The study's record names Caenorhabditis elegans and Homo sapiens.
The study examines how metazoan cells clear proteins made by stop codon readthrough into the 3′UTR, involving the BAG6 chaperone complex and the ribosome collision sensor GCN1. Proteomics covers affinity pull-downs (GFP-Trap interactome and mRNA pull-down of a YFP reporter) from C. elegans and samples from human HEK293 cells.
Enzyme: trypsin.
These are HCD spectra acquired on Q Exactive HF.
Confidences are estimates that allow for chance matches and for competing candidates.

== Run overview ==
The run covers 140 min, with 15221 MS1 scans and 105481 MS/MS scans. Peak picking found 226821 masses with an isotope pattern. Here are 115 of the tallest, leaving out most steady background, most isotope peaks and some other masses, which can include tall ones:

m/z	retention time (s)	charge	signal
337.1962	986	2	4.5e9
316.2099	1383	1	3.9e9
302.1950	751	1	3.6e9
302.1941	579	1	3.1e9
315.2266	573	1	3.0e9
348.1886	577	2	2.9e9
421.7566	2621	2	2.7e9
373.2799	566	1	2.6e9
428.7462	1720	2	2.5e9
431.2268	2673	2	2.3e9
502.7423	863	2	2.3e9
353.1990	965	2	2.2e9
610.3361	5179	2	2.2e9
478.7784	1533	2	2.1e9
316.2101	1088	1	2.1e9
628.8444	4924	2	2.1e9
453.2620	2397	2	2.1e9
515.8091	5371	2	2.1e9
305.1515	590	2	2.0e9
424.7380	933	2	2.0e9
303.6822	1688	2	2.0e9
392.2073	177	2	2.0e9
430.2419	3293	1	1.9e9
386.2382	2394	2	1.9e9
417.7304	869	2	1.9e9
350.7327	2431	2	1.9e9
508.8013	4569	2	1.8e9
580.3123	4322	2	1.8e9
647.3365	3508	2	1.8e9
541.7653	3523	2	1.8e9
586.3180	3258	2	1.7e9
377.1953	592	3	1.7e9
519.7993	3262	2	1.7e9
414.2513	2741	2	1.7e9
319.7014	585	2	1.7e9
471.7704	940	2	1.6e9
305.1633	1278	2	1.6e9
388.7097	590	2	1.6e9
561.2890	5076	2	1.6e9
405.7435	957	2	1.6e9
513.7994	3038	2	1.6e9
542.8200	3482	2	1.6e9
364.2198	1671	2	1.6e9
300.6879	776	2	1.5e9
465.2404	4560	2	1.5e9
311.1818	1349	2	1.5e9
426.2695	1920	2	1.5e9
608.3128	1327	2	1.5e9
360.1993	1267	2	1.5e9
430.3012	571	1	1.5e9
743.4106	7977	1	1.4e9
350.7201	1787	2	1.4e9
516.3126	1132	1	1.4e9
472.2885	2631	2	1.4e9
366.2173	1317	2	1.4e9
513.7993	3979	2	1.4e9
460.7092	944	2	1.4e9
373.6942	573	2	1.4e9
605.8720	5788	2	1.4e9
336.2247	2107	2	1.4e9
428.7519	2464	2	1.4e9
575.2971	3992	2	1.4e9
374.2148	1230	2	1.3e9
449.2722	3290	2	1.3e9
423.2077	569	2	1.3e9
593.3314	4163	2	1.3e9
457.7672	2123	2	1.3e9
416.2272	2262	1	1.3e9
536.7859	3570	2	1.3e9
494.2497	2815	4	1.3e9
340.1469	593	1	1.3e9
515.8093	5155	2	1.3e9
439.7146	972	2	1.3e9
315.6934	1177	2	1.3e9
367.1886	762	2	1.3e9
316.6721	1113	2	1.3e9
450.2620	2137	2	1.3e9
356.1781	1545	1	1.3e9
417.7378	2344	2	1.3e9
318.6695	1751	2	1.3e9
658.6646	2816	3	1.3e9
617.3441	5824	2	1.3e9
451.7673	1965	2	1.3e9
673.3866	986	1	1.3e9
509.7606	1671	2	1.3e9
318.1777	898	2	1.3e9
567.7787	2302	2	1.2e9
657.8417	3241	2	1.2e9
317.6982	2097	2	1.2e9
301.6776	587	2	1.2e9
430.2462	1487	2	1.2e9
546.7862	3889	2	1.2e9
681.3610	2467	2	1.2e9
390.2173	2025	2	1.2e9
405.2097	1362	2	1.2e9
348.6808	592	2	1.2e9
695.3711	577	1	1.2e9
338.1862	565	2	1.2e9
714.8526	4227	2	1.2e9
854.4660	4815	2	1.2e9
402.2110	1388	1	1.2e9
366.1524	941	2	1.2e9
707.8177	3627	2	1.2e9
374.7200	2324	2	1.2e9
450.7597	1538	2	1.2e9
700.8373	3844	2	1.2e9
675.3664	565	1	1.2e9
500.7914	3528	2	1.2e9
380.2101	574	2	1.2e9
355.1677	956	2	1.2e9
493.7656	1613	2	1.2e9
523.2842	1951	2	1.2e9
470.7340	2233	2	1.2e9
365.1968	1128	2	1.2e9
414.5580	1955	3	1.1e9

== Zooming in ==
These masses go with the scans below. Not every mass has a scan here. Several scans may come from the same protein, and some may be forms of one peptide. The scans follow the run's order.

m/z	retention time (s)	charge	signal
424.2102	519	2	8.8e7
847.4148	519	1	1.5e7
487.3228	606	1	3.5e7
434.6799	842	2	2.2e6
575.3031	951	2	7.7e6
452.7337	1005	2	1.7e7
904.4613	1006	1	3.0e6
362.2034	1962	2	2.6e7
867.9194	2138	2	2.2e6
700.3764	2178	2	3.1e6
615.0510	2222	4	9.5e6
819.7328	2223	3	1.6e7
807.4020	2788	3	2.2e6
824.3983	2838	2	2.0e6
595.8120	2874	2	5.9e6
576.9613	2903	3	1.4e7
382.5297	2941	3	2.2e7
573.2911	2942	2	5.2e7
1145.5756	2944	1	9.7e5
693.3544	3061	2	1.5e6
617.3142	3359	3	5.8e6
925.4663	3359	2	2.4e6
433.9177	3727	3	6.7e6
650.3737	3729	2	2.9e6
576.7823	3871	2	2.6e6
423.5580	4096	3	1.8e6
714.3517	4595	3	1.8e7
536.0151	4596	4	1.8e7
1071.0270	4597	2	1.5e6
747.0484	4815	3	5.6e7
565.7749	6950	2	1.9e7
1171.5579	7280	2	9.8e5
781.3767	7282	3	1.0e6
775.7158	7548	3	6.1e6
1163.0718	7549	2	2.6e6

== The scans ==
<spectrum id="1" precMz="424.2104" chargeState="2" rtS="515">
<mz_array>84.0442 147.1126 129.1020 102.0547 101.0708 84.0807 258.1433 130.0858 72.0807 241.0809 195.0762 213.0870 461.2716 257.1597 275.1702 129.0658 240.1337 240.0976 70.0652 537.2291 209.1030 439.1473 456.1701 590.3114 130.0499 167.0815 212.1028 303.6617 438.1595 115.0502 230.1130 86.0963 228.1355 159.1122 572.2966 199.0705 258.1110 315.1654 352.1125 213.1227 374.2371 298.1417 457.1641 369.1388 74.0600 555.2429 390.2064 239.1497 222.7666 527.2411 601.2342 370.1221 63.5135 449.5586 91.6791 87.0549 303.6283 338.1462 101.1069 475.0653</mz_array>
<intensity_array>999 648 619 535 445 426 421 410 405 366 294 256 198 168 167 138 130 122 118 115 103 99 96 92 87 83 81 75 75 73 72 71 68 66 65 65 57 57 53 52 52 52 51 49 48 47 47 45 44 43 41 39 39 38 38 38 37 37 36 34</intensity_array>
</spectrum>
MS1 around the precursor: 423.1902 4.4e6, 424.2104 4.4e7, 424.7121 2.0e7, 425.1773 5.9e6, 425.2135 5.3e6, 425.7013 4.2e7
First choice: QEESVQK (firm, 99%)
From: ATPase family AAA domain-containing protein 3B (ATAD3B, Q5T9A4, Homo sapiens) (or a close relative)
Fragment matches:
72.0807  imm V
84.0442  imm E-H2O
84.0807  imm K-NH3
101.0708  a1
101.1069  imm K
102.0547  imm E
129.1020  y1-H2O
130.0858  y1-NH3
147.1126  y1
228.1355  int(VQ)
230.1130  a2
240.0976  b2-H2O
241.0809  b2-NH3
257.1597  y2-H2O
258.1110  b2
258.1433  y2-NH3
275.1702  y2
315.1654  int(SVQ)
369.1388  b3-H2O
370.1221  b3-NH3
374.2371  y3
456.1701  b4-H2O
461.2716  y4
555.2429  b5-H2O
572.2966  y5-H2O
590.3114  y5

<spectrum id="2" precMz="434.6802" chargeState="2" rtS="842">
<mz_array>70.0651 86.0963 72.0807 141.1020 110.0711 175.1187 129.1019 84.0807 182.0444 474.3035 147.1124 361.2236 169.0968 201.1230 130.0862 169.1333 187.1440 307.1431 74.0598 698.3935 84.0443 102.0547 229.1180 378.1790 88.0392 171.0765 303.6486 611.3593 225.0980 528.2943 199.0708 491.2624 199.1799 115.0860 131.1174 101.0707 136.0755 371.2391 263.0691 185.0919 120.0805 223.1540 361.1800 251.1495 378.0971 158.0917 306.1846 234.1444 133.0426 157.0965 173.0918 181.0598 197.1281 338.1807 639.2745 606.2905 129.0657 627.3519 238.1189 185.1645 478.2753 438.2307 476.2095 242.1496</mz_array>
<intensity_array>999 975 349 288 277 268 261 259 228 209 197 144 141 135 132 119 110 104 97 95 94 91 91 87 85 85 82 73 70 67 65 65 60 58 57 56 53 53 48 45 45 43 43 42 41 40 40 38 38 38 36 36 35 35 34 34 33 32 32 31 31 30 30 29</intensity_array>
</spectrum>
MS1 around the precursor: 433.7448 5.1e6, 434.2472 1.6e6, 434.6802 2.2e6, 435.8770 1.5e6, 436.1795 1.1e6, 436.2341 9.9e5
First choice: DM[Oxidation]DLAC[Carbamidomethyl]K (firm, 99%)
From: Cytochrome c oxidase assembly factor 7 (COA7, Q96BR5, Homo sapiens)
Fragment matches:
84.0807  imm K-NH3
86.0963  imm L/I
88.0392  a1
129.1019  y1-H2O
130.0862  y1-NH3
133.0426  imm C(cam)
147.1124  y1
199.0708  b2-CH4SO
263.0691  b2
303.6486  y5++
307.1431  y2
378.0971  b3
378.1790  y3
491.2624  y4
606.2905  y5

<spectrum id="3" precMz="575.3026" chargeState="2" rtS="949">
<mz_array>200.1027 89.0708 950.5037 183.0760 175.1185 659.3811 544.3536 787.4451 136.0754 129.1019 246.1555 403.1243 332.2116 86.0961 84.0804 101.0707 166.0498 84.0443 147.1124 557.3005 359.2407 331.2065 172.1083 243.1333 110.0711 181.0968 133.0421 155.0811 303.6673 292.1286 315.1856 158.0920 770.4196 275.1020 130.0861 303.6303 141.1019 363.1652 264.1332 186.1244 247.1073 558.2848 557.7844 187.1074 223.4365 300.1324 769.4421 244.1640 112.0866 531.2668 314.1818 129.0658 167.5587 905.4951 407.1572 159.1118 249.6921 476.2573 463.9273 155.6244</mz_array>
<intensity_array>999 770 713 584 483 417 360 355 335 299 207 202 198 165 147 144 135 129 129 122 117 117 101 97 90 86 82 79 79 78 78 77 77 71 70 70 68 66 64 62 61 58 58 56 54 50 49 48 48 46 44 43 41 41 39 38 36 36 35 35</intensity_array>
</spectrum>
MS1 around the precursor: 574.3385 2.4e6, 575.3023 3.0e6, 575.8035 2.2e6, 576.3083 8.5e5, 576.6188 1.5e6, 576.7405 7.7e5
First choice: AQYQDK[Carbamidomethyl]LAR (fair, 75%); alternatively anything else (speculative, 25%)
From: ATPase family AAA domain-containing protein 3B (ATAD3B, Q5T9A4, Homo sapiens) (or a close relative), if the peptide is right
Fragment matches:
84.0443  imm Q-NH3
86.0961  imm L/I
101.0707  imm Q
112.0866  imm R-NH3
136.0754  imm Y
158.0920  y1-NH3
172.1083  a2
175.1185  y1
183.0760  b2-NH3
200.1027  b2
246.1555  y2
264.1332  int(QY-CO)
292.1286  int(QY)
359.2407  y3
363.1652  b3
407.1572  int(YQD)
531.2668  y8-NH3++
544.3536  y4
659.3811  y5
770.4196  y6-NH3
787.4451  y6
950.5037  y7

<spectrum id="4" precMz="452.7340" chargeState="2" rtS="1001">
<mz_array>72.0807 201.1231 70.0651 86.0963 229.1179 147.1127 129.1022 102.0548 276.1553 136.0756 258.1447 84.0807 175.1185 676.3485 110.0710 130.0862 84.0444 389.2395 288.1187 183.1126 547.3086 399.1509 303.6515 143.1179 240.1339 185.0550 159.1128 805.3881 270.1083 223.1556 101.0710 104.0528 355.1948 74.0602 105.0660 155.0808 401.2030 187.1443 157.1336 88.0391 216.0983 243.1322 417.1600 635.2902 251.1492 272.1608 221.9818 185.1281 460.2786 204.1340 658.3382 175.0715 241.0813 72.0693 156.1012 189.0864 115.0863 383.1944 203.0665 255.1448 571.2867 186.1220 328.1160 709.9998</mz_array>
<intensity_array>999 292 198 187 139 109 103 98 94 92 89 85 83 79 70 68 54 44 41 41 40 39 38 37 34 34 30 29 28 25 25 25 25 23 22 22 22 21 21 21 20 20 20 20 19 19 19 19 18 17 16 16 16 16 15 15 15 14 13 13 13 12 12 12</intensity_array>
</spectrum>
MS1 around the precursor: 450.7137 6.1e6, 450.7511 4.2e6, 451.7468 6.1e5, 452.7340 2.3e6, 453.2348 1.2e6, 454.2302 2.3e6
First choice: VEESAIEK (firm, 99%)
From: RNA-binding protein 34 (RBM34, P42696, Homo sapiens)
Fragment matches:
72.0807  imm V
84.0444  imm E-H2O
84.0807  imm K-NH3
86.0963  imm L/I
102.0548  imm E
129.1022  y1-H2O
130.0862  y1-NH3
147.1127  y1
157.1336  int(AI-CO)
185.1281  int(AI)
201.1231  a2
229.1179  b2
243.1322  int(IE)
258.1447  y2-H2O
270.1083  int(ESA-H2O)
272.1608  int(SAI)
276.1553  y2
288.1187  int(ESA)
389.2395  y3
401.2030  int(ESAI)
417.1600  int(EESA)
460.2786  y4
547.3086  y5
658.3382  y6-H2O
676.3485  y6
805.3881  y7

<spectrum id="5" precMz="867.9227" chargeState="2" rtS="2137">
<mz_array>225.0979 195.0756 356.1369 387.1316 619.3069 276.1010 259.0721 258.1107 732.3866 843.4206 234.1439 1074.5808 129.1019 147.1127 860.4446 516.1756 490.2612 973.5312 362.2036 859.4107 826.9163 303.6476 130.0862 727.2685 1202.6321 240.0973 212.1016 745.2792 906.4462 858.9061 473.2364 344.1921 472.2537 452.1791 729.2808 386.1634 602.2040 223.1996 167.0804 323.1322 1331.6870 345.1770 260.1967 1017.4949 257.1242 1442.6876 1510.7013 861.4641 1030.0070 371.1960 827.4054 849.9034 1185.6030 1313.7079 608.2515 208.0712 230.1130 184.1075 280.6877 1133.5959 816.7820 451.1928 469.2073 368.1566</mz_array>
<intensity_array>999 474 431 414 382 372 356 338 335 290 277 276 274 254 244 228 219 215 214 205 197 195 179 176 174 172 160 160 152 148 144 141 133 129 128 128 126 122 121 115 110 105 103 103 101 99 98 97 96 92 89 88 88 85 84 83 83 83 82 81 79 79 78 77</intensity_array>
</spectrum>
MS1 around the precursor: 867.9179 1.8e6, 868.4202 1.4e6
First choice: QM[Oxidation]QEQTLQLEQQSK (firm, 99%)
From: ATPase family AAA domain-containing protein 3B (ATAD3B, Q5T9A4, Homo sapiens) (or a close relative)
Fragment matches:
129.1019  y1-H2O
130.0862  y1-NH3
147.1127  y1
212.1016  b2-CH4SO
230.1130  int(QT)
234.1439  y2
240.0973  int(QE-H2O)
257.1242  int(QQ)
258.1107  int(QE)
259.0721  b2-NH3
276.1010  b2
344.1921  y3-H2O
345.1770  y3-NH3
362.2036  y3
368.1566  int(QEQ-H2O)
386.1634  int(QEQ)
387.1316  b3-NH3
469.2073  b4-CH4SO
472.2537  y4-H2O
473.2364  y4-NH3
490.2612  y4
516.1756  b4-NH3
619.3069  y5
732.3866  y6
745.2792  b6-NH3
843.4206  y7-NH3
858.9061  prec-H2O++
859.4107  prec-NH3++
860.4446  y7
973.5312  y8
1074.5808  y9
1185.6030  y10-NH3
1202.6321  y10
1331.6870  y11

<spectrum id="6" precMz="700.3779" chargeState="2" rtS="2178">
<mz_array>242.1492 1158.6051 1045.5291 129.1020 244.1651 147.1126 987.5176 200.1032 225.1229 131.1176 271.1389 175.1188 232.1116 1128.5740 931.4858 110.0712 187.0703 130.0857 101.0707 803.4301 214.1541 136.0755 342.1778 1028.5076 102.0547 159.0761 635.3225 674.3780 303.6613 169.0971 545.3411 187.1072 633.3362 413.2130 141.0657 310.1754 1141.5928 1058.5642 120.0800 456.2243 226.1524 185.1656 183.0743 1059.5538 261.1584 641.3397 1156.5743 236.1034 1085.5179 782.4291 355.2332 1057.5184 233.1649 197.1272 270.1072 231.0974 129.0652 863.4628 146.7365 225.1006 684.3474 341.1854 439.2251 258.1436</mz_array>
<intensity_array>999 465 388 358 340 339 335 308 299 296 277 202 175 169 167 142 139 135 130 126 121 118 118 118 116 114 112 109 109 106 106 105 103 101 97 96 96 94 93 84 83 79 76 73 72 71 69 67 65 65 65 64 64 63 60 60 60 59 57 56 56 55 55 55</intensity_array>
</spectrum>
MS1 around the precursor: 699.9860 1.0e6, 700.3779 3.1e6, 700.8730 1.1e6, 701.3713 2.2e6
First choice: IQINQEEERLK (firm, 99%)
From: RNA-binding protein 34 (RBM34, P42696, Homo sapiens)
Fragment matches:
101.0707  imm Q
102.0547  imm E
129.1020  y1-H2O
130.0857  y1-NH3
147.1126  y1
214.1541  a2
225.1229  b2-NH3
242.1492  b2
355.2332  b3
545.3411  y4
635.3225  y10-NH3++
674.3780  y5
803.4301  y6
931.4858  y7
1028.5076  y8-NH3
1045.5291  y8
1141.5928  y9-NH3
1158.6051  y9

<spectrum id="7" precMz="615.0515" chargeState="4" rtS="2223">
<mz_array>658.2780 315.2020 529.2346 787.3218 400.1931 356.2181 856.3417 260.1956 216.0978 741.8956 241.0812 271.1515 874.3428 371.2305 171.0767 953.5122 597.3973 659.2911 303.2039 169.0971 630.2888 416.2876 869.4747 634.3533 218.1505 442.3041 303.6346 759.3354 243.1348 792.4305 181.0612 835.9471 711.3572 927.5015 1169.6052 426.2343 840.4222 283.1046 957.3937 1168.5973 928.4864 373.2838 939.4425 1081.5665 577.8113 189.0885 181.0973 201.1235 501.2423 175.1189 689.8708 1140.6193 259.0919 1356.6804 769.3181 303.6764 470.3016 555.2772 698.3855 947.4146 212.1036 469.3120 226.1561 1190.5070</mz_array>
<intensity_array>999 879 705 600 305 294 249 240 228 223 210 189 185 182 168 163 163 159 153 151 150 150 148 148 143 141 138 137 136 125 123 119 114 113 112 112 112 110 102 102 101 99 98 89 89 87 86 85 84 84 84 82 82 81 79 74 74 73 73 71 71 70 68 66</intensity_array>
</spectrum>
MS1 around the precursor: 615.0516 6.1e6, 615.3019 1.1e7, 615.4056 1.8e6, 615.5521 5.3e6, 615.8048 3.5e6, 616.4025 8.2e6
First choice: RNEEEESTSQIERPLSQEPAK (firm, 99%)
From: RNA-binding protein 34 (RBM34, P42696, Homo sapiens)
Fragment matches:
169.0971  int(PA)
171.0767  int(ST-H2O)
189.0885  int(ST)
201.1235  y2-NH3
216.0978  int(SQ)
218.1505  y2
241.0812  int(EE-H2O)
243.1348  int(IE)
259.0919  int(EE)
271.1515  b2
315.2020  y3
400.1931  b3
426.2343  y4-H2O
501.2423  a4
529.2346  b4
555.2772  y5-NH3
577.8113  y10++
634.3533  y11++
658.2780  b5
689.8708  y12-NH3++
698.3855  y12++
741.8956  y13++
769.3181  b6-H2O
787.3218  b6
792.4305  y14++
835.9471  y15++
856.3417  b7-H2O
869.4747  y8
874.3428  b7
957.3937  b8-H2O
1190.5070  b10

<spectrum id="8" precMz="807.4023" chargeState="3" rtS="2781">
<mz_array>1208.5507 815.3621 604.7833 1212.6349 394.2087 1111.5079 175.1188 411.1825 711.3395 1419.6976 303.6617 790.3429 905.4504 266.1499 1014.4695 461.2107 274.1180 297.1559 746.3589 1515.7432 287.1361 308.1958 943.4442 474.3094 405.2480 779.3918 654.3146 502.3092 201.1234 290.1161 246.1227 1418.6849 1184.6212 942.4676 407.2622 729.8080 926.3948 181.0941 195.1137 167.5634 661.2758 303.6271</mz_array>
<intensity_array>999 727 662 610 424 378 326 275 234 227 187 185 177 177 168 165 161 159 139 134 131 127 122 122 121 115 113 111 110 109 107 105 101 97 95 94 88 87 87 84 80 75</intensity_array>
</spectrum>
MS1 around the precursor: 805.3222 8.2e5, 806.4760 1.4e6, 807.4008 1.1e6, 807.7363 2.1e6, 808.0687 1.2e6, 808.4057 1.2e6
First choice: GPK[Carbamidomethyl]GEGAGPPPPLPPAQPGAEGGGDR (speculative, 35%); alternatively anything else (fair, 65%)
From: ATPase family AAA domain-containing protein 3B (ATAD3B, Q5T9A4, Homo sapiens) (or a close relative), if the peptide is right
Fragment matches:
175.1188  y1
195.1137  int(PP)
266.1499  int(PPA)
297.1559  int(PAQ)
308.1958  int(PPL)
394.2087  int(PPAQ)
405.2480  int(PPPL)
461.2107  y5
604.7833  y13++
654.3146  b7
711.3395  b8
815.3621  y9
905.4504  b10
926.3948  y10-NH3
1014.4695  y11
1111.5079  y12
1208.5507  y13
1212.6349  b13
1418.6849  y15
1515.7432  y16

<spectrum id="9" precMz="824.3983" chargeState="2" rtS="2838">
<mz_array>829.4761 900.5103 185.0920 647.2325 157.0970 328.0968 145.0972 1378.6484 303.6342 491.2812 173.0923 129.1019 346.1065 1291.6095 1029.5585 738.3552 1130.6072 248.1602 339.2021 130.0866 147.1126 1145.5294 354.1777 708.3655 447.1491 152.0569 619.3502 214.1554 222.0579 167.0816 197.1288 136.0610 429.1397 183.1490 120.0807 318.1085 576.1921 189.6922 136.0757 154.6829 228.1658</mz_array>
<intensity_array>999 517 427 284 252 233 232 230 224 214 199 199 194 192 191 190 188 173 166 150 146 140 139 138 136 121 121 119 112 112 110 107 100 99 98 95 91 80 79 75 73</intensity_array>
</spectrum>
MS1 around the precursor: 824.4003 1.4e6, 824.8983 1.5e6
First choice: unknown

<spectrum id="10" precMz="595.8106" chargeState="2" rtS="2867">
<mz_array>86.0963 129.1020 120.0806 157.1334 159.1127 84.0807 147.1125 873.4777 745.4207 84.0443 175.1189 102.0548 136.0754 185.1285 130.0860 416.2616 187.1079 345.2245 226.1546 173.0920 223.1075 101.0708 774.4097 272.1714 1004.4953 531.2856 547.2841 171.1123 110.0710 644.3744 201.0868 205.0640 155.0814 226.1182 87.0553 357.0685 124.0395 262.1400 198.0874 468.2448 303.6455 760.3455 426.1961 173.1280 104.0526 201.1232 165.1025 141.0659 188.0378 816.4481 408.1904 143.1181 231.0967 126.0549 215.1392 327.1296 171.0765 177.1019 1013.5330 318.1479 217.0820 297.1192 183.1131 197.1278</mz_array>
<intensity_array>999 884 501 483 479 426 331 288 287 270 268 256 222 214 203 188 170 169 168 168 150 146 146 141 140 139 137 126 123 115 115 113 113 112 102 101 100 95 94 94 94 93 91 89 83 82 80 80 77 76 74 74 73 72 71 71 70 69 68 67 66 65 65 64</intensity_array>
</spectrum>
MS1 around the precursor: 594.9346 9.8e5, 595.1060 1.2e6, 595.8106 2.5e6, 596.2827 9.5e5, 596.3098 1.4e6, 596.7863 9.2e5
First choice: IGM[Oxidation]GATLDIQR (firm, 99%)
From: Ubiquitin-associated domain-containing protein 2 (UBAC2, Q8NBM4, Homo sapiens)
Fragment matches:
84.0443  imm Q-NH3
86.0963  imm L/I
101.0708  imm Q
104.0526  imm M
143.1181  a2
171.1123  b2
175.1189  y1
318.1479  b3
416.2616  y3
531.2856  y4
644.3744  y5
745.4207  y6
816.4481  y7
873.4777  y8
1013.5330  y10-CH4SO
Looks chimeric with: SVTENLSDGLR, charge 2, m/z 595.80; its peaks: b2 187.1079, y3 345.2245, y5 547.2841, y7 774.4097, y9 1004.4953

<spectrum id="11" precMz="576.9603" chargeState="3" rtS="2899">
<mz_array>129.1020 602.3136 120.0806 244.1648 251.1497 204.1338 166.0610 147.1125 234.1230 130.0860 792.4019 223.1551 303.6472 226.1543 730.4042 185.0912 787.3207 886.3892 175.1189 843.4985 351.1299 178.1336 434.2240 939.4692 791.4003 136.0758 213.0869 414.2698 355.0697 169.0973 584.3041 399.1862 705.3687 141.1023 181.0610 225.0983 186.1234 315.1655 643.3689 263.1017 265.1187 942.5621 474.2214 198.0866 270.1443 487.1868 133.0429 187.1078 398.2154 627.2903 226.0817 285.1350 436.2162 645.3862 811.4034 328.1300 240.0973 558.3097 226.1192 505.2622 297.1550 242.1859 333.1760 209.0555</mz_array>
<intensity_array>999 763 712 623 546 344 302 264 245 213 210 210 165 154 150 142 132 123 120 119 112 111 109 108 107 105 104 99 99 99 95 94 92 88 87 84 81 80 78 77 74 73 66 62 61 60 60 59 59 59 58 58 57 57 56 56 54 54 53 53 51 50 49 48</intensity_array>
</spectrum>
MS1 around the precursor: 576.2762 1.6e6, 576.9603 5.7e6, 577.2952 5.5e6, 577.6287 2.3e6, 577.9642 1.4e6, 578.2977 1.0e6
First choice: LHFDNC[Carbamidomethyl]VLKPATEGK (firm, 99%)
From: ATPase family AAA domain-containing protein 3B (ATAD3B, Q5T9A4, Homo sapiens)
Fragment matches:
120.0806  imm F
129.1020  y1-H2O
130.0860  y1-NH3
133.0429  imm C(cam)
141.1023  int(PA-CO)
147.1125  y1
169.0973  int(PA)
186.1234  y2-H2O
187.1078  y2-NH3
204.1338  y2
223.1551  a2
226.1543  int(KP)
242.1859  int(LK)
251.1497  b2
263.1017  int(FD)
270.1443  int(PAT)
285.1350  int(HF)
315.1655  y3-H2O
333.1760  y3
398.2154  b3
399.1862  int(PATE)
434.2240  y4
505.2622  y5
584.3041  y6-H2O
602.3136  y6
627.2903  b5
730.4042  y7
787.3207  b6
843.4985  y8
886.3892  b7
942.5621  y9

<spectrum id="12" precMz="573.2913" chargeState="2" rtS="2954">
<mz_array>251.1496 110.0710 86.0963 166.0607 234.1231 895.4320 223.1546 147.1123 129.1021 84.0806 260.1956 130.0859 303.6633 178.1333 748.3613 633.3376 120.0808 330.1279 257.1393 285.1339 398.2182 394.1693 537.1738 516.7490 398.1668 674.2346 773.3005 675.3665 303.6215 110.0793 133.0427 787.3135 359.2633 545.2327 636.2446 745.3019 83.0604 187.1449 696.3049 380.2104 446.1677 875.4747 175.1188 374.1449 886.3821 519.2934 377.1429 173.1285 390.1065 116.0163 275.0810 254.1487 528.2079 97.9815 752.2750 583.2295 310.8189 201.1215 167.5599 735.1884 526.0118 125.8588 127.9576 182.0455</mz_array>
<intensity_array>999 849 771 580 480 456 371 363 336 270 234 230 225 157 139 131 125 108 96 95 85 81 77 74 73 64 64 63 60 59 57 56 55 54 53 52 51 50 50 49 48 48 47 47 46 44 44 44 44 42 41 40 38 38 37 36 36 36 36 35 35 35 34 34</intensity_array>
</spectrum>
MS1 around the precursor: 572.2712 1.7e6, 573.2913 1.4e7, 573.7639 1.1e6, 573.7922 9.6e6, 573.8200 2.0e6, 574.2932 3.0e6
Compared with scan 11, this peptide measures about 583.29 Da lighter. The peaks in common include scan 11's b2, b3, b6, b7 and y1. Shifted by that mass: scan 11's y9 to 359.2633 (y3 here).
First choice: LHFDNC[Carbamidomethyl]VLK (firm, 99%)
From: ATPase family AAA domain-containing protein 3B (ATAD3B, Q5T9A4, Homo sapiens)
Fragment matches:
84.0806  imm K-NH3
86.0963  imm L/I
110.0710  imm H
120.0808  imm F
129.1021  y1-H2O
130.0859  y1-NH3
133.0427  imm C(cam)
147.1123  y1
223.1546  a2
251.1496  b2
257.1393  int(HF-CO)
260.1956  y2
275.0810  int(NC[Carbamidomethyl])
285.1339  int(HF)
359.2633  y3
374.1449  int(NC[Carbamidomethyl]V)
377.1429  int(FDN)
380.2104  b3-H2O
390.1065  int(DNC[Carbamidomethyl])
398.2182  b3
516.7490  y8++
519.2934  y4
537.1738  int(FDNC[Carbamidomethyl])
633.3376  y5
748.3613  y6
787.3135  b6
886.3821  b7
895.4320  y7

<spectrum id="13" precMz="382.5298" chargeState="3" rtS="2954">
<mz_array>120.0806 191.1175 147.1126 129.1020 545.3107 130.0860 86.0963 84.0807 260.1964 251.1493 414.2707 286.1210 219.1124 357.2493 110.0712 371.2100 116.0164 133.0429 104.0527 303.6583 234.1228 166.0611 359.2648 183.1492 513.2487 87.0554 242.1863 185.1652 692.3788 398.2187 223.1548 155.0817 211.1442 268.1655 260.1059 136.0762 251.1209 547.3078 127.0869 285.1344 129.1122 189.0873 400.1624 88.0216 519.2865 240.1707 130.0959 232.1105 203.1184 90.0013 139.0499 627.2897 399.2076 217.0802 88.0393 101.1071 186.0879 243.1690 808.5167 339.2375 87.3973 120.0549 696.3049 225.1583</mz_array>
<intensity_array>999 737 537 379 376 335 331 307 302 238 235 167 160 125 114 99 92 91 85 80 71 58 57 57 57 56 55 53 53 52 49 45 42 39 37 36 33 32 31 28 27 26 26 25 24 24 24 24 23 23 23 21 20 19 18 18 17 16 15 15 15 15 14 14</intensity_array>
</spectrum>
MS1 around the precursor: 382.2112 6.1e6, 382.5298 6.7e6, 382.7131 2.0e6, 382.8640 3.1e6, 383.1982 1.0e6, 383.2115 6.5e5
The same neutral mass as scan 12, in a different charge state and at about the same time. Shared peaks include scan 12's b2, b3, y1, y2 and y3.
First choice: LHFDNC[Carbamidomethyl]VLK (firm, 99%)
From: ATPase family AAA domain-containing protein 3B (ATAD3B, Q5T9A4, Homo sapiens)
Fragment matches:
84.0807  imm K-NH3
86.0963  imm L/I
87.0554  imm N
88.0393  imm D
101.1071  imm K
110.0712  imm H
120.0806  imm F
129.1020  y1-H2O
130.0860  y1-NH3
133.0429  imm C(cam)
147.1126  y1
223.1548  a2
232.1105  int(C[Carbamidomethyl]V-CO)
242.1863  y2-H2O
243.1690  y2-NH3
251.1493  b2
260.1059  int(C[Carbamidomethyl]V)
260.1964  y2
285.1344  int(HF)
359.2648  y3
398.2187  b3
400.1624  int(HFD)
513.2487  b4
627.2897  b5

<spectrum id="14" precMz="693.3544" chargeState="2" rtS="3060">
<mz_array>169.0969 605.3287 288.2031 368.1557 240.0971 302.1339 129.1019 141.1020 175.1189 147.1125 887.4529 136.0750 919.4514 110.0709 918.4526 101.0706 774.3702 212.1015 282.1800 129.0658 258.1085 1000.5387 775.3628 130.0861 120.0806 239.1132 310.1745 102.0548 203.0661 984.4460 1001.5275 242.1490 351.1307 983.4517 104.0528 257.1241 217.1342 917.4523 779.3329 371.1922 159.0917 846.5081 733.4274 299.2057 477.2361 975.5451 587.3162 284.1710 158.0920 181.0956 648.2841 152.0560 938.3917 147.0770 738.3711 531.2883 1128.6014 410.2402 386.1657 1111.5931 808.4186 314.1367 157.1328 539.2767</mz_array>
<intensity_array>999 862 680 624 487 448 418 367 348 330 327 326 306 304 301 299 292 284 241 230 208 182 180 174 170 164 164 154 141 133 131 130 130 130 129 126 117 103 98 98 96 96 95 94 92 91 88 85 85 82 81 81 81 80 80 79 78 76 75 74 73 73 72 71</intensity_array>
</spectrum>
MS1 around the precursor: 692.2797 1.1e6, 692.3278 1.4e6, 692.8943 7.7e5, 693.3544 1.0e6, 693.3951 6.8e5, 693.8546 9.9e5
First choice: QQ[Deamidated]QLLNEENLR (speculative, 35%); alternatively QQQ[Deamidated]LLNEENLR (speculative, 35%); alternatively Q[Deamidated]QQLLNEENLR (speculative, 25%)
From: ATPase family AAA domain-containing protein 3B (ATAD3B, Q5T9A4, Homo sapiens) (or a close relative)
Fragment matches (top candidate):
101.0706  a1
102.0548  imm E
158.0920  y1-NH3
175.1189  y1
240.0971  b2-H2O
258.1085  b2
288.2031  y2
368.1557  b3-H2O
371.1922  int(Q[Deamidated]QL)
386.1657  b3
531.2883  y4
774.3702  y6
887.4529  y7
1000.5387  y8
1128.6014  y9

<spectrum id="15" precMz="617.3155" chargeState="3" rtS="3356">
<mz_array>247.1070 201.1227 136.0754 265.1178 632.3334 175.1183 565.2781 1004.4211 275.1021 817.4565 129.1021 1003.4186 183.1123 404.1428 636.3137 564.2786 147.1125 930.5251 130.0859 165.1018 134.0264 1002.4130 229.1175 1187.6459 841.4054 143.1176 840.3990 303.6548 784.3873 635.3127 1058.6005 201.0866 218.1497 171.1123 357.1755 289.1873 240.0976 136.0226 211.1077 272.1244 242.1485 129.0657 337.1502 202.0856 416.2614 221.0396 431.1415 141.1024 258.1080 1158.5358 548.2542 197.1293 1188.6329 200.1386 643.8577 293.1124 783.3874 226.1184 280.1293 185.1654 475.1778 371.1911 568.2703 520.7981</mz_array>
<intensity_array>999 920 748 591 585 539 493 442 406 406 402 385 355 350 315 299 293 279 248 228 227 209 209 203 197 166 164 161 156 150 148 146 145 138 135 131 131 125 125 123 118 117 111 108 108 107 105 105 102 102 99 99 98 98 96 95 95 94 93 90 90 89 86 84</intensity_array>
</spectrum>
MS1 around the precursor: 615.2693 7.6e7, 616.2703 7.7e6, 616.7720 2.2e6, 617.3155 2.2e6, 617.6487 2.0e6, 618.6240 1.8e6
First choice: EYEAAVEQLK[Carbamidomethyl]SEQIR (good, 90%)
From: ATPase family AAA domain-containing protein 3B (ATAD3B, Q5T9A4, Homo sapiens) (or a close relative)
Fragment matches:
136.0754  imm Y
175.1183  y1
242.1485  int(AAV)
265.1178  a2
272.1244  int(EAA)
275.1021  b2-H2O
293.1124  b2
357.1755  int(VEQ)
371.1911  int(EQL)
404.1428  b3-H2O
416.2614  y3
475.1778  b4-H2O
520.7981  y8-H2O++
632.3334  y5
643.8577  y10++
817.4565  y6
930.5251  y7
1058.6005  y8
1187.6459  y9

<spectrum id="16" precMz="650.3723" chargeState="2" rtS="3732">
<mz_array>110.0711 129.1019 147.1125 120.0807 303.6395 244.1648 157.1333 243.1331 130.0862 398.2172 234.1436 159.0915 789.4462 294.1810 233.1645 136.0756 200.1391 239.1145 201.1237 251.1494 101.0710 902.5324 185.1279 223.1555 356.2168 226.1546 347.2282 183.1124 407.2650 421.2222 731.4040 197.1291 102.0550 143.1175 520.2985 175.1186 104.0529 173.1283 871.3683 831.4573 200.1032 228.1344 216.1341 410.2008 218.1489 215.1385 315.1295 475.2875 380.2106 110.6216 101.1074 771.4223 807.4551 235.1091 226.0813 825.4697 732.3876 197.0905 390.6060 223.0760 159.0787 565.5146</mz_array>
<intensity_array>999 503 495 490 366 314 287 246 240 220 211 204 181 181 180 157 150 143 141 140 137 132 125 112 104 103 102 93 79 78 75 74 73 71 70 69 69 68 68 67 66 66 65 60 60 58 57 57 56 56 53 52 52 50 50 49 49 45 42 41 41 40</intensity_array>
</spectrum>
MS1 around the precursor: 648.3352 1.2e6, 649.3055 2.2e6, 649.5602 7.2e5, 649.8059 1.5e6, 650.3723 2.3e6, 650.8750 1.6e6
First choice: FLHLNTVQLSK (firm, 99%)
From: GPI ethanolamine phosphate transferase 2, catalytic subunit (PIGG, Q5H8A4, Homo sapiens)
Fragment matches:
101.0710  imm Q
101.1074  imm K
110.0711  imm H
120.0807  imm F
129.1019  y1-H2O
130.0862  y1-NH3
147.1125  y1
173.1283  int(TV-CO)
183.1124  int(TV-H2O)
200.1391  int(LN-CO)
201.1237  int(TV)
216.1341  y2-H2O
223.1555  int(LH-CO)
228.1344  int(LN)
233.1645  a2
234.1436  y2
251.1494  int(LH)
347.2282  y3
380.2106  b3-H2O
398.2172  b3
475.2875  y4
520.2985  y9++
789.4462  y7
807.4551  b7-H2O
825.4697  b7
902.5324  y8

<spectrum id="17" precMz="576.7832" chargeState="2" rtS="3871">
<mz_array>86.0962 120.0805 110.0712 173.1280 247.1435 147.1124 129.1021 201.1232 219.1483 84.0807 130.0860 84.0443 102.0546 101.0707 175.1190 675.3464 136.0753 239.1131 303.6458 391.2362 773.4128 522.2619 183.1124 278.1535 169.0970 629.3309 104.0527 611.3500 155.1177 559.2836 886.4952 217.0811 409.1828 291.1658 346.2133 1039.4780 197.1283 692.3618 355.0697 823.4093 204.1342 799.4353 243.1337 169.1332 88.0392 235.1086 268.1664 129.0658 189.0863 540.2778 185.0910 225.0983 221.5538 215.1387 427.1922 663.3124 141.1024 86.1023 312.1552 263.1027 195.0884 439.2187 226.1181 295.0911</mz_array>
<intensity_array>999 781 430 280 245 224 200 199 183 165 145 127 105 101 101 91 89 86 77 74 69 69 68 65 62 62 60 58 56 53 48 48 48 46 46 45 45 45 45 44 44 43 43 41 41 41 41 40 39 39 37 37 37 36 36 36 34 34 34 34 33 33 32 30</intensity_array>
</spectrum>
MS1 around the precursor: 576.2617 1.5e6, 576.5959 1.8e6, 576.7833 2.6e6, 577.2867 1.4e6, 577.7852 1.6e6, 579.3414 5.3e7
First choice: LSEMDSVLMK (firm, 99%)
From: GPI ethanolamine phosphate transferase 2, catalytic subunit (PIGG, Q5H8A4, Homo sapiens)
Fragment matches:
84.0443  imm E-H2O
84.0807  imm K-NH3
86.0962  imm L/I
88.0392  imm D
102.0546  imm E
104.0527  imm M
129.1021  y1-H2O
130.0860  y1-NH3
147.1124  y1
173.1280  a2
183.1124  b2-H2O
201.1232  b2
278.1535  y2
312.1552  b3-H2O
391.2362  y3
692.3618  y6
823.4093  y7
1039.4780  y9

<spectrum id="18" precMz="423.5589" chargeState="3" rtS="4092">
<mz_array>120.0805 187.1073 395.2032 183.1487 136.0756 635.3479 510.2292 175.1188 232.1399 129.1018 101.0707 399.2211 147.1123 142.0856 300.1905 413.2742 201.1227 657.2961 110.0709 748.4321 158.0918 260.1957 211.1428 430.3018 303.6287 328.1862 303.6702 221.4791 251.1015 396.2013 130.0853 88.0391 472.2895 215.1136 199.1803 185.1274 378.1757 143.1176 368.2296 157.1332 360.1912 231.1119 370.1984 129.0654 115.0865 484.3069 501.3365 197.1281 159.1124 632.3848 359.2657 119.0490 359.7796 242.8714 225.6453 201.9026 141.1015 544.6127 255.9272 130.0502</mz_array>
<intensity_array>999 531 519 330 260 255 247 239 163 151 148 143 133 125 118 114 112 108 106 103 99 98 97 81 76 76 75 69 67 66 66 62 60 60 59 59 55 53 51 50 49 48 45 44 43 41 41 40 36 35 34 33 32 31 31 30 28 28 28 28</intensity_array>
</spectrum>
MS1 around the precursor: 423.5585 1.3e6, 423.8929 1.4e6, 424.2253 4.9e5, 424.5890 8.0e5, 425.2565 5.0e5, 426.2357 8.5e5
First choice: LK[Carboxymethyl]LAQFDYGR (fair, 75%); alternatively anything else (speculative, 25%)
From: ATPase family AAA domain-containing protein 3B (ATAD3B, Q5T9A4, Homo sapiens) (or a close relative), if the peptide is right
Fragment matches:
88.0391  imm D
101.0707  imm Q
120.0805  imm F
136.0756  imm Y
142.0856  b2-NH3++
157.1332  int(LA-CO)
158.0918  y1-NH3
175.1188  y1
185.1274  int(LA)
215.1136  y2-NH3
232.1399  y2
300.1905  b2
378.1757  y3-NH3
395.2032  y3
413.2742  b3
484.3069  b4
510.2292  y4
657.2961  y5

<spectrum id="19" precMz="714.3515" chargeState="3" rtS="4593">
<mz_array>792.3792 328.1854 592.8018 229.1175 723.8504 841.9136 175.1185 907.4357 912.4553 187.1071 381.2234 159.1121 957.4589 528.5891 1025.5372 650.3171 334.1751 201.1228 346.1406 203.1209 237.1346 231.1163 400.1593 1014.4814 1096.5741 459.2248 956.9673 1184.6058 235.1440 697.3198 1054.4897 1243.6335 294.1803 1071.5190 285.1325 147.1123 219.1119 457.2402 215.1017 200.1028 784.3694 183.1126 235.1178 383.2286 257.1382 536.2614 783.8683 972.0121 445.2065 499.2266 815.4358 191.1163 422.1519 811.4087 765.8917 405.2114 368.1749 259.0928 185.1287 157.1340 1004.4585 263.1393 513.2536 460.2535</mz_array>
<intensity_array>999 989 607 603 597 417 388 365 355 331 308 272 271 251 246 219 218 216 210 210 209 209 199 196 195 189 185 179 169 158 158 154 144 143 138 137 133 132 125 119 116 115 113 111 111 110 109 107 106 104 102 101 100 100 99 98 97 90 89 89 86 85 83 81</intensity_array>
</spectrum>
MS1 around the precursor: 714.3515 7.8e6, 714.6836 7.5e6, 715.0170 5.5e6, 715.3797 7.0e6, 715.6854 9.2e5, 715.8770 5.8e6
First choice: IDVMVHFDLPQQEERER (firm, 99%)
From: ATPase family AAA domain-containing protein 3B (ATAD3B, Q5T9A4, Homo sapiens)
Fragment matches:
175.1185  y1
187.1071  int(DV-CO)
201.1228  a2
203.1209  int(VM-CO)
215.1017  int(DV)
229.1175  b2
231.1163  int(VM)
237.1346  int(VH)
257.1382  int(HF-CO)
259.0928  int(EE)
285.1325  int(HF)
328.1854  b3
346.1406  int(DVM)
368.1749  int(MVH)
400.1593  int(HFD)
459.2248  b4
499.2266  int(VHFD)
536.2614  y8++
592.8018  y9++
650.3171  y10++
723.8504  y11++
783.8683  y12-NH3++
784.3694  y12-NH3++ M+1
792.3792  y12++
841.9136  y13++
907.4357  y14++
956.9673  y15++
1014.4814  y16++
1054.4897  y8-NH3
1071.5190  y8
1184.6058  y9

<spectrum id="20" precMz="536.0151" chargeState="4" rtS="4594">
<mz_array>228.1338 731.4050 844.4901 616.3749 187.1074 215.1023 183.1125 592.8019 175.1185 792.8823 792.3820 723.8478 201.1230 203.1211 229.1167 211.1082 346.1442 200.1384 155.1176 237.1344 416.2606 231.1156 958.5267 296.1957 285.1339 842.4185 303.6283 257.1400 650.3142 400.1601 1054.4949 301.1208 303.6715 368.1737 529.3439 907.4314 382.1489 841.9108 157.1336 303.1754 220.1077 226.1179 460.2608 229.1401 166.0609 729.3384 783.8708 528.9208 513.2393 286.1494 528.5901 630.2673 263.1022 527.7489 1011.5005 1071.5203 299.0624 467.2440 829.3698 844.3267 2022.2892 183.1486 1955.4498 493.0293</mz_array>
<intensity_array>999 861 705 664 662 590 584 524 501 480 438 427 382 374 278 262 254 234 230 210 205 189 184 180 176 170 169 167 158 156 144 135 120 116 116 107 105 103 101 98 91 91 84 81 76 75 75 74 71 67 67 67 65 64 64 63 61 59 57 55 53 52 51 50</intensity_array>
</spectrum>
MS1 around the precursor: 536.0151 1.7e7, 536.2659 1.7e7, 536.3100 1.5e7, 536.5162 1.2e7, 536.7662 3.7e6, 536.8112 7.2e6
Same neutral mass as scan 19, in a different charge state and at about the same time. The peaks in common include that scan's y1, y8, y9++, y10++, y11++, y12++, y13++ and y14++.
First choice: IDVMVHFDLPQQEERER (firm, 99%)
From: ATPase family AAA domain-containing protein 3B (ATAD3B, Q5T9A4, Homo sapiens)
Fragment matches:
175.1185  y1
201.1230  a2
211.1082  b2-H2O
229.1167  b2
286.1494  y2-H2O
346.1442  int(DVM)
368.1737  int(MVH)
400.1601  int(HFD)
460.2608  y3
467.2440  int(VMVH)
513.2393  int(HFDL)
527.7489  y8-NH3++
528.5901  y12+++
528.9208  y12+++ M+1
592.8019  y9++
650.3142  y10++
723.8478  y11++
783.8708  y12-NH3++
792.3820  y12++
792.8823  y12++ M+1
829.3698  y6-NH3
841.9108  y13++
842.4185  b7
907.4314  y14++
1054.4949  y8-NH3
1071.5203  y8
Looks chimeric with: LNIDSIIQR, charge 2, m/z 536.31; its peaks: b2 228.1338, y2 303.1754, y3 416.2606, y4 529.3439, y5 616.3749, y6 731.4050, y7 844.4901, y8 958.5267

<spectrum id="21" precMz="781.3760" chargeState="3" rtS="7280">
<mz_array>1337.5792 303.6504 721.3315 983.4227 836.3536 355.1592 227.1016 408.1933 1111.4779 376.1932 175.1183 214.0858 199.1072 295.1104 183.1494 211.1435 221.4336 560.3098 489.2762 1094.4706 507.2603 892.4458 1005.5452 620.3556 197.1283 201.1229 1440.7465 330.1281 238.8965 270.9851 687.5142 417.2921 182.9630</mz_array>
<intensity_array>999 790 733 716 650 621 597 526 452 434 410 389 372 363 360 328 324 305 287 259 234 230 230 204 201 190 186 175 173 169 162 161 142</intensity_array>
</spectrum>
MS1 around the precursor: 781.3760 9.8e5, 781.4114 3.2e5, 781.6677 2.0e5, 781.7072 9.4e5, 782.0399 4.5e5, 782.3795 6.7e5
First choice: unassigned

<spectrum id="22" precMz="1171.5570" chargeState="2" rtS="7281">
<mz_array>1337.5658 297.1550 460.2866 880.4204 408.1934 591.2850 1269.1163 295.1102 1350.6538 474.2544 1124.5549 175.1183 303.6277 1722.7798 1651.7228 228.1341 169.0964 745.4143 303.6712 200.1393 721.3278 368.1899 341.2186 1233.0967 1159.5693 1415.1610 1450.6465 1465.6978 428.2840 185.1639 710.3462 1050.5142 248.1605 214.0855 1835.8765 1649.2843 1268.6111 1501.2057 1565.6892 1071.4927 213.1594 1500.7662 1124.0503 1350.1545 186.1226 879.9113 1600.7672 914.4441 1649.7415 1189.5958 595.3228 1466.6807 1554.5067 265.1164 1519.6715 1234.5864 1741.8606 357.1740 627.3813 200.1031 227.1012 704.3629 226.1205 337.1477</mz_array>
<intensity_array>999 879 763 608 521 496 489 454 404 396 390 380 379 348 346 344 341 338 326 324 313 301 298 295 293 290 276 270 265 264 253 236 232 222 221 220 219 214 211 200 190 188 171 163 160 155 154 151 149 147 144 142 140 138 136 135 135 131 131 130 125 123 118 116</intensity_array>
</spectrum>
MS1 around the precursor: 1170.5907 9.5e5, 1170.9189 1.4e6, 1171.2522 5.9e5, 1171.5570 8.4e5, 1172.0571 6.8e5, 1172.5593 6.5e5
First choice: FM[Oxidation]LVLASNLPEQFDC[Carbamidomethyl]AIN[Deamidated]SR (fair, 65%); alternatively anything else (speculative, 35%)
From: ATPase family AAA domain-containing protein 3B (ATAD3B, Q5T9A4, Homo sapiens), if the peptide is right
Fragment matches:
175.1183  y1
295.1102  b2
408.1934  b3
627.3813  b6-CH4SO
721.3278  y6
1337.5658  y11
1450.6465  y12
1651.7228  y14
1722.7798  y15
1835.8765  y16

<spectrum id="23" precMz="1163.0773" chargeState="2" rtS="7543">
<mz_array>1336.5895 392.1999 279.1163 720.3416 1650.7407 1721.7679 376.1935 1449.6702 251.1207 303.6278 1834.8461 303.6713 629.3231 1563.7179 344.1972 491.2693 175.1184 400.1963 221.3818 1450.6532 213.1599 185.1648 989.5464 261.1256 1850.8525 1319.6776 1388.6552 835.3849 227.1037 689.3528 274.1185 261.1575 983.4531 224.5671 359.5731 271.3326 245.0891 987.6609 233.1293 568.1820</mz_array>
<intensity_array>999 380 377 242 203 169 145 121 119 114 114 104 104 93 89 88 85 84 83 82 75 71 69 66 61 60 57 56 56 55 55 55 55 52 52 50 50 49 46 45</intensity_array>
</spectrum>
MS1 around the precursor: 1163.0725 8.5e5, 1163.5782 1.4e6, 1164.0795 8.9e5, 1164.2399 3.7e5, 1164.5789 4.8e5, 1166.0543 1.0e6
First choice: FMLVLASNLPEQFDC[Carbamidomethyl]AINSR (good, 90%)
From: ATPase family AAA domain-containing protein 3B (ATAD3B, Q5T9A4, Homo sapiens)
Fragment matches:
175.1184  y1
185.1648  int(LV-CO)
213.1599  int(LV)
227.1037  int(PE)
251.1207  a2
279.1163  b2
344.1972  int(MLV)
376.1935  y3
392.1999  b3
491.2693  b4
720.3416  y6
835.3849  y7
989.5464  b9
1336.5895  y11
1449.6702  y12
1563.7179  y13
1650.7407  y14
1721.7679  y15
1834.8461  y16

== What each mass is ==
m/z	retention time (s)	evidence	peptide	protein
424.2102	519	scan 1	QEESVQK	ATAD3B (or a close relative)
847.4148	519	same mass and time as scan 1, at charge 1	QEESVQK	ATAD3B (or a close relative)
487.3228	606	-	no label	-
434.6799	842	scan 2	DM[Oxidation]DLAC[Carbamidomethyl]K	COA7
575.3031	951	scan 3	AQYQDK[Carbamidomethyl]LAR (uncertain)	ATAD3B (or a close relative), if the peptide is right
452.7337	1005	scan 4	VEESAIEK	RBM34
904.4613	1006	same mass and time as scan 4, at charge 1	VEESAIEK	RBM34
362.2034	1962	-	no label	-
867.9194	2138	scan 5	QM[Oxidation]QEQTLQLEQQSK	ATAD3B (or a close relative)
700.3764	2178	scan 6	IQINQEEERLK	RBM34
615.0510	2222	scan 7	RNEEEESTSQIERPLSQEPAK	RBM34
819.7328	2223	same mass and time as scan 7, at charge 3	RNEEEESTSQIERPLSQEPAK	RBM34
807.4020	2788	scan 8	GPK[Carbamidomethyl]GEGAGPPPPLPPAQPGAEGGGDR (only a guess)	ATAD3B (or a close relative), if the peptide is right
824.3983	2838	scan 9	no label	-
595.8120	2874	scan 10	IGM[Oxidation]GATLDIQR	UBAC2
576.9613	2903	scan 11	LHFDNC[Carbamidomethyl]VLKPATEGK	ATAD3B
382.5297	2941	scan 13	LHFDNC[Carbamidomethyl]VLK	ATAD3B
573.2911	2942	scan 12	LHFDNC[Carbamidomethyl]VLK	ATAD3B
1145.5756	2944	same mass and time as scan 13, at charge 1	LHFDNC[Carbamidomethyl]VLK	ATAD3B
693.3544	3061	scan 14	QQ[Deamidated]QLLNEENLR (site uncertain)	ATAD3B (or a close relative)
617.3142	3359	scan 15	EYEAAVEQLK[Carbamidomethyl]SEQIR	ATAD3B (or a close relative)
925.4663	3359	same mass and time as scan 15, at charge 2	EYEAAVEQLK[Carbamidomethyl]SEQIR	ATAD3B (or a close relative)
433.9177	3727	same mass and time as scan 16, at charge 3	FLHLNTVQLSK	PIGG
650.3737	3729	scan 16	FLHLNTVQLSK	PIGG
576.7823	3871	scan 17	LSEMDSVLMK	PIGG
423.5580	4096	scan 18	LK[Carboxymethyl]LAQFDYGR (uncertain)	ATAD3B (or a close relative), if the peptide is right
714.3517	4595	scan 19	IDVMVHFDLPQQEERER	ATAD3B
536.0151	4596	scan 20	IDVMVHFDLPQQEERER	ATAD3B
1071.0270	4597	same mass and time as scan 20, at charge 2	IDVMVHFDLPQQEERER	ATAD3B
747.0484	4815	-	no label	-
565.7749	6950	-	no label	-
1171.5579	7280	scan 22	FM[Oxidation]LVLASNLPEQFDC[Carbamidomethyl]AIN[Deamidated]SR (uncertain)	ATAD3B, if the peptide is right
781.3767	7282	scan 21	no label	-
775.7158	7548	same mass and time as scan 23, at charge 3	FMLVLASNLPEQFDC[Carbamidomethyl]AINSR	ATAD3B
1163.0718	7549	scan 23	FMLVLASNLPEQFDC[Carbamidomethyl]AINSR	ATAD3B

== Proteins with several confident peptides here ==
- Scans 1, 5, 11, 12, 13, 14, 15, 19, 20 and 23: 8 peptides of ATPase family AAA domain-containing protein 3B (ATAD3B, Q5T9A4, Homo sapiens). These scans cover residues 79-92, 95-109, 147-157, 159-165, 447-483 and 487-501 of its 648 residues. 4 of the peptides could also come from a close relative. Scans 3, 8, 18 and 22 may belong here too.
- Scans 4, 6 and 7: 3 peptides of RNA-binding protein 34 (RBM34, P42696, Homo sapiens). These scans cover residues 84-104, 172-182 and 298-305 of its 430 residues.
- Scans 16 and 17: 2 peptides of GPI ethanolamine phosphate transferase 2, catalytic subunit (PIGG, Q5H8A4, Homo sapiens). These scans cover residues 236-245 and 350-360 of its 983 residues.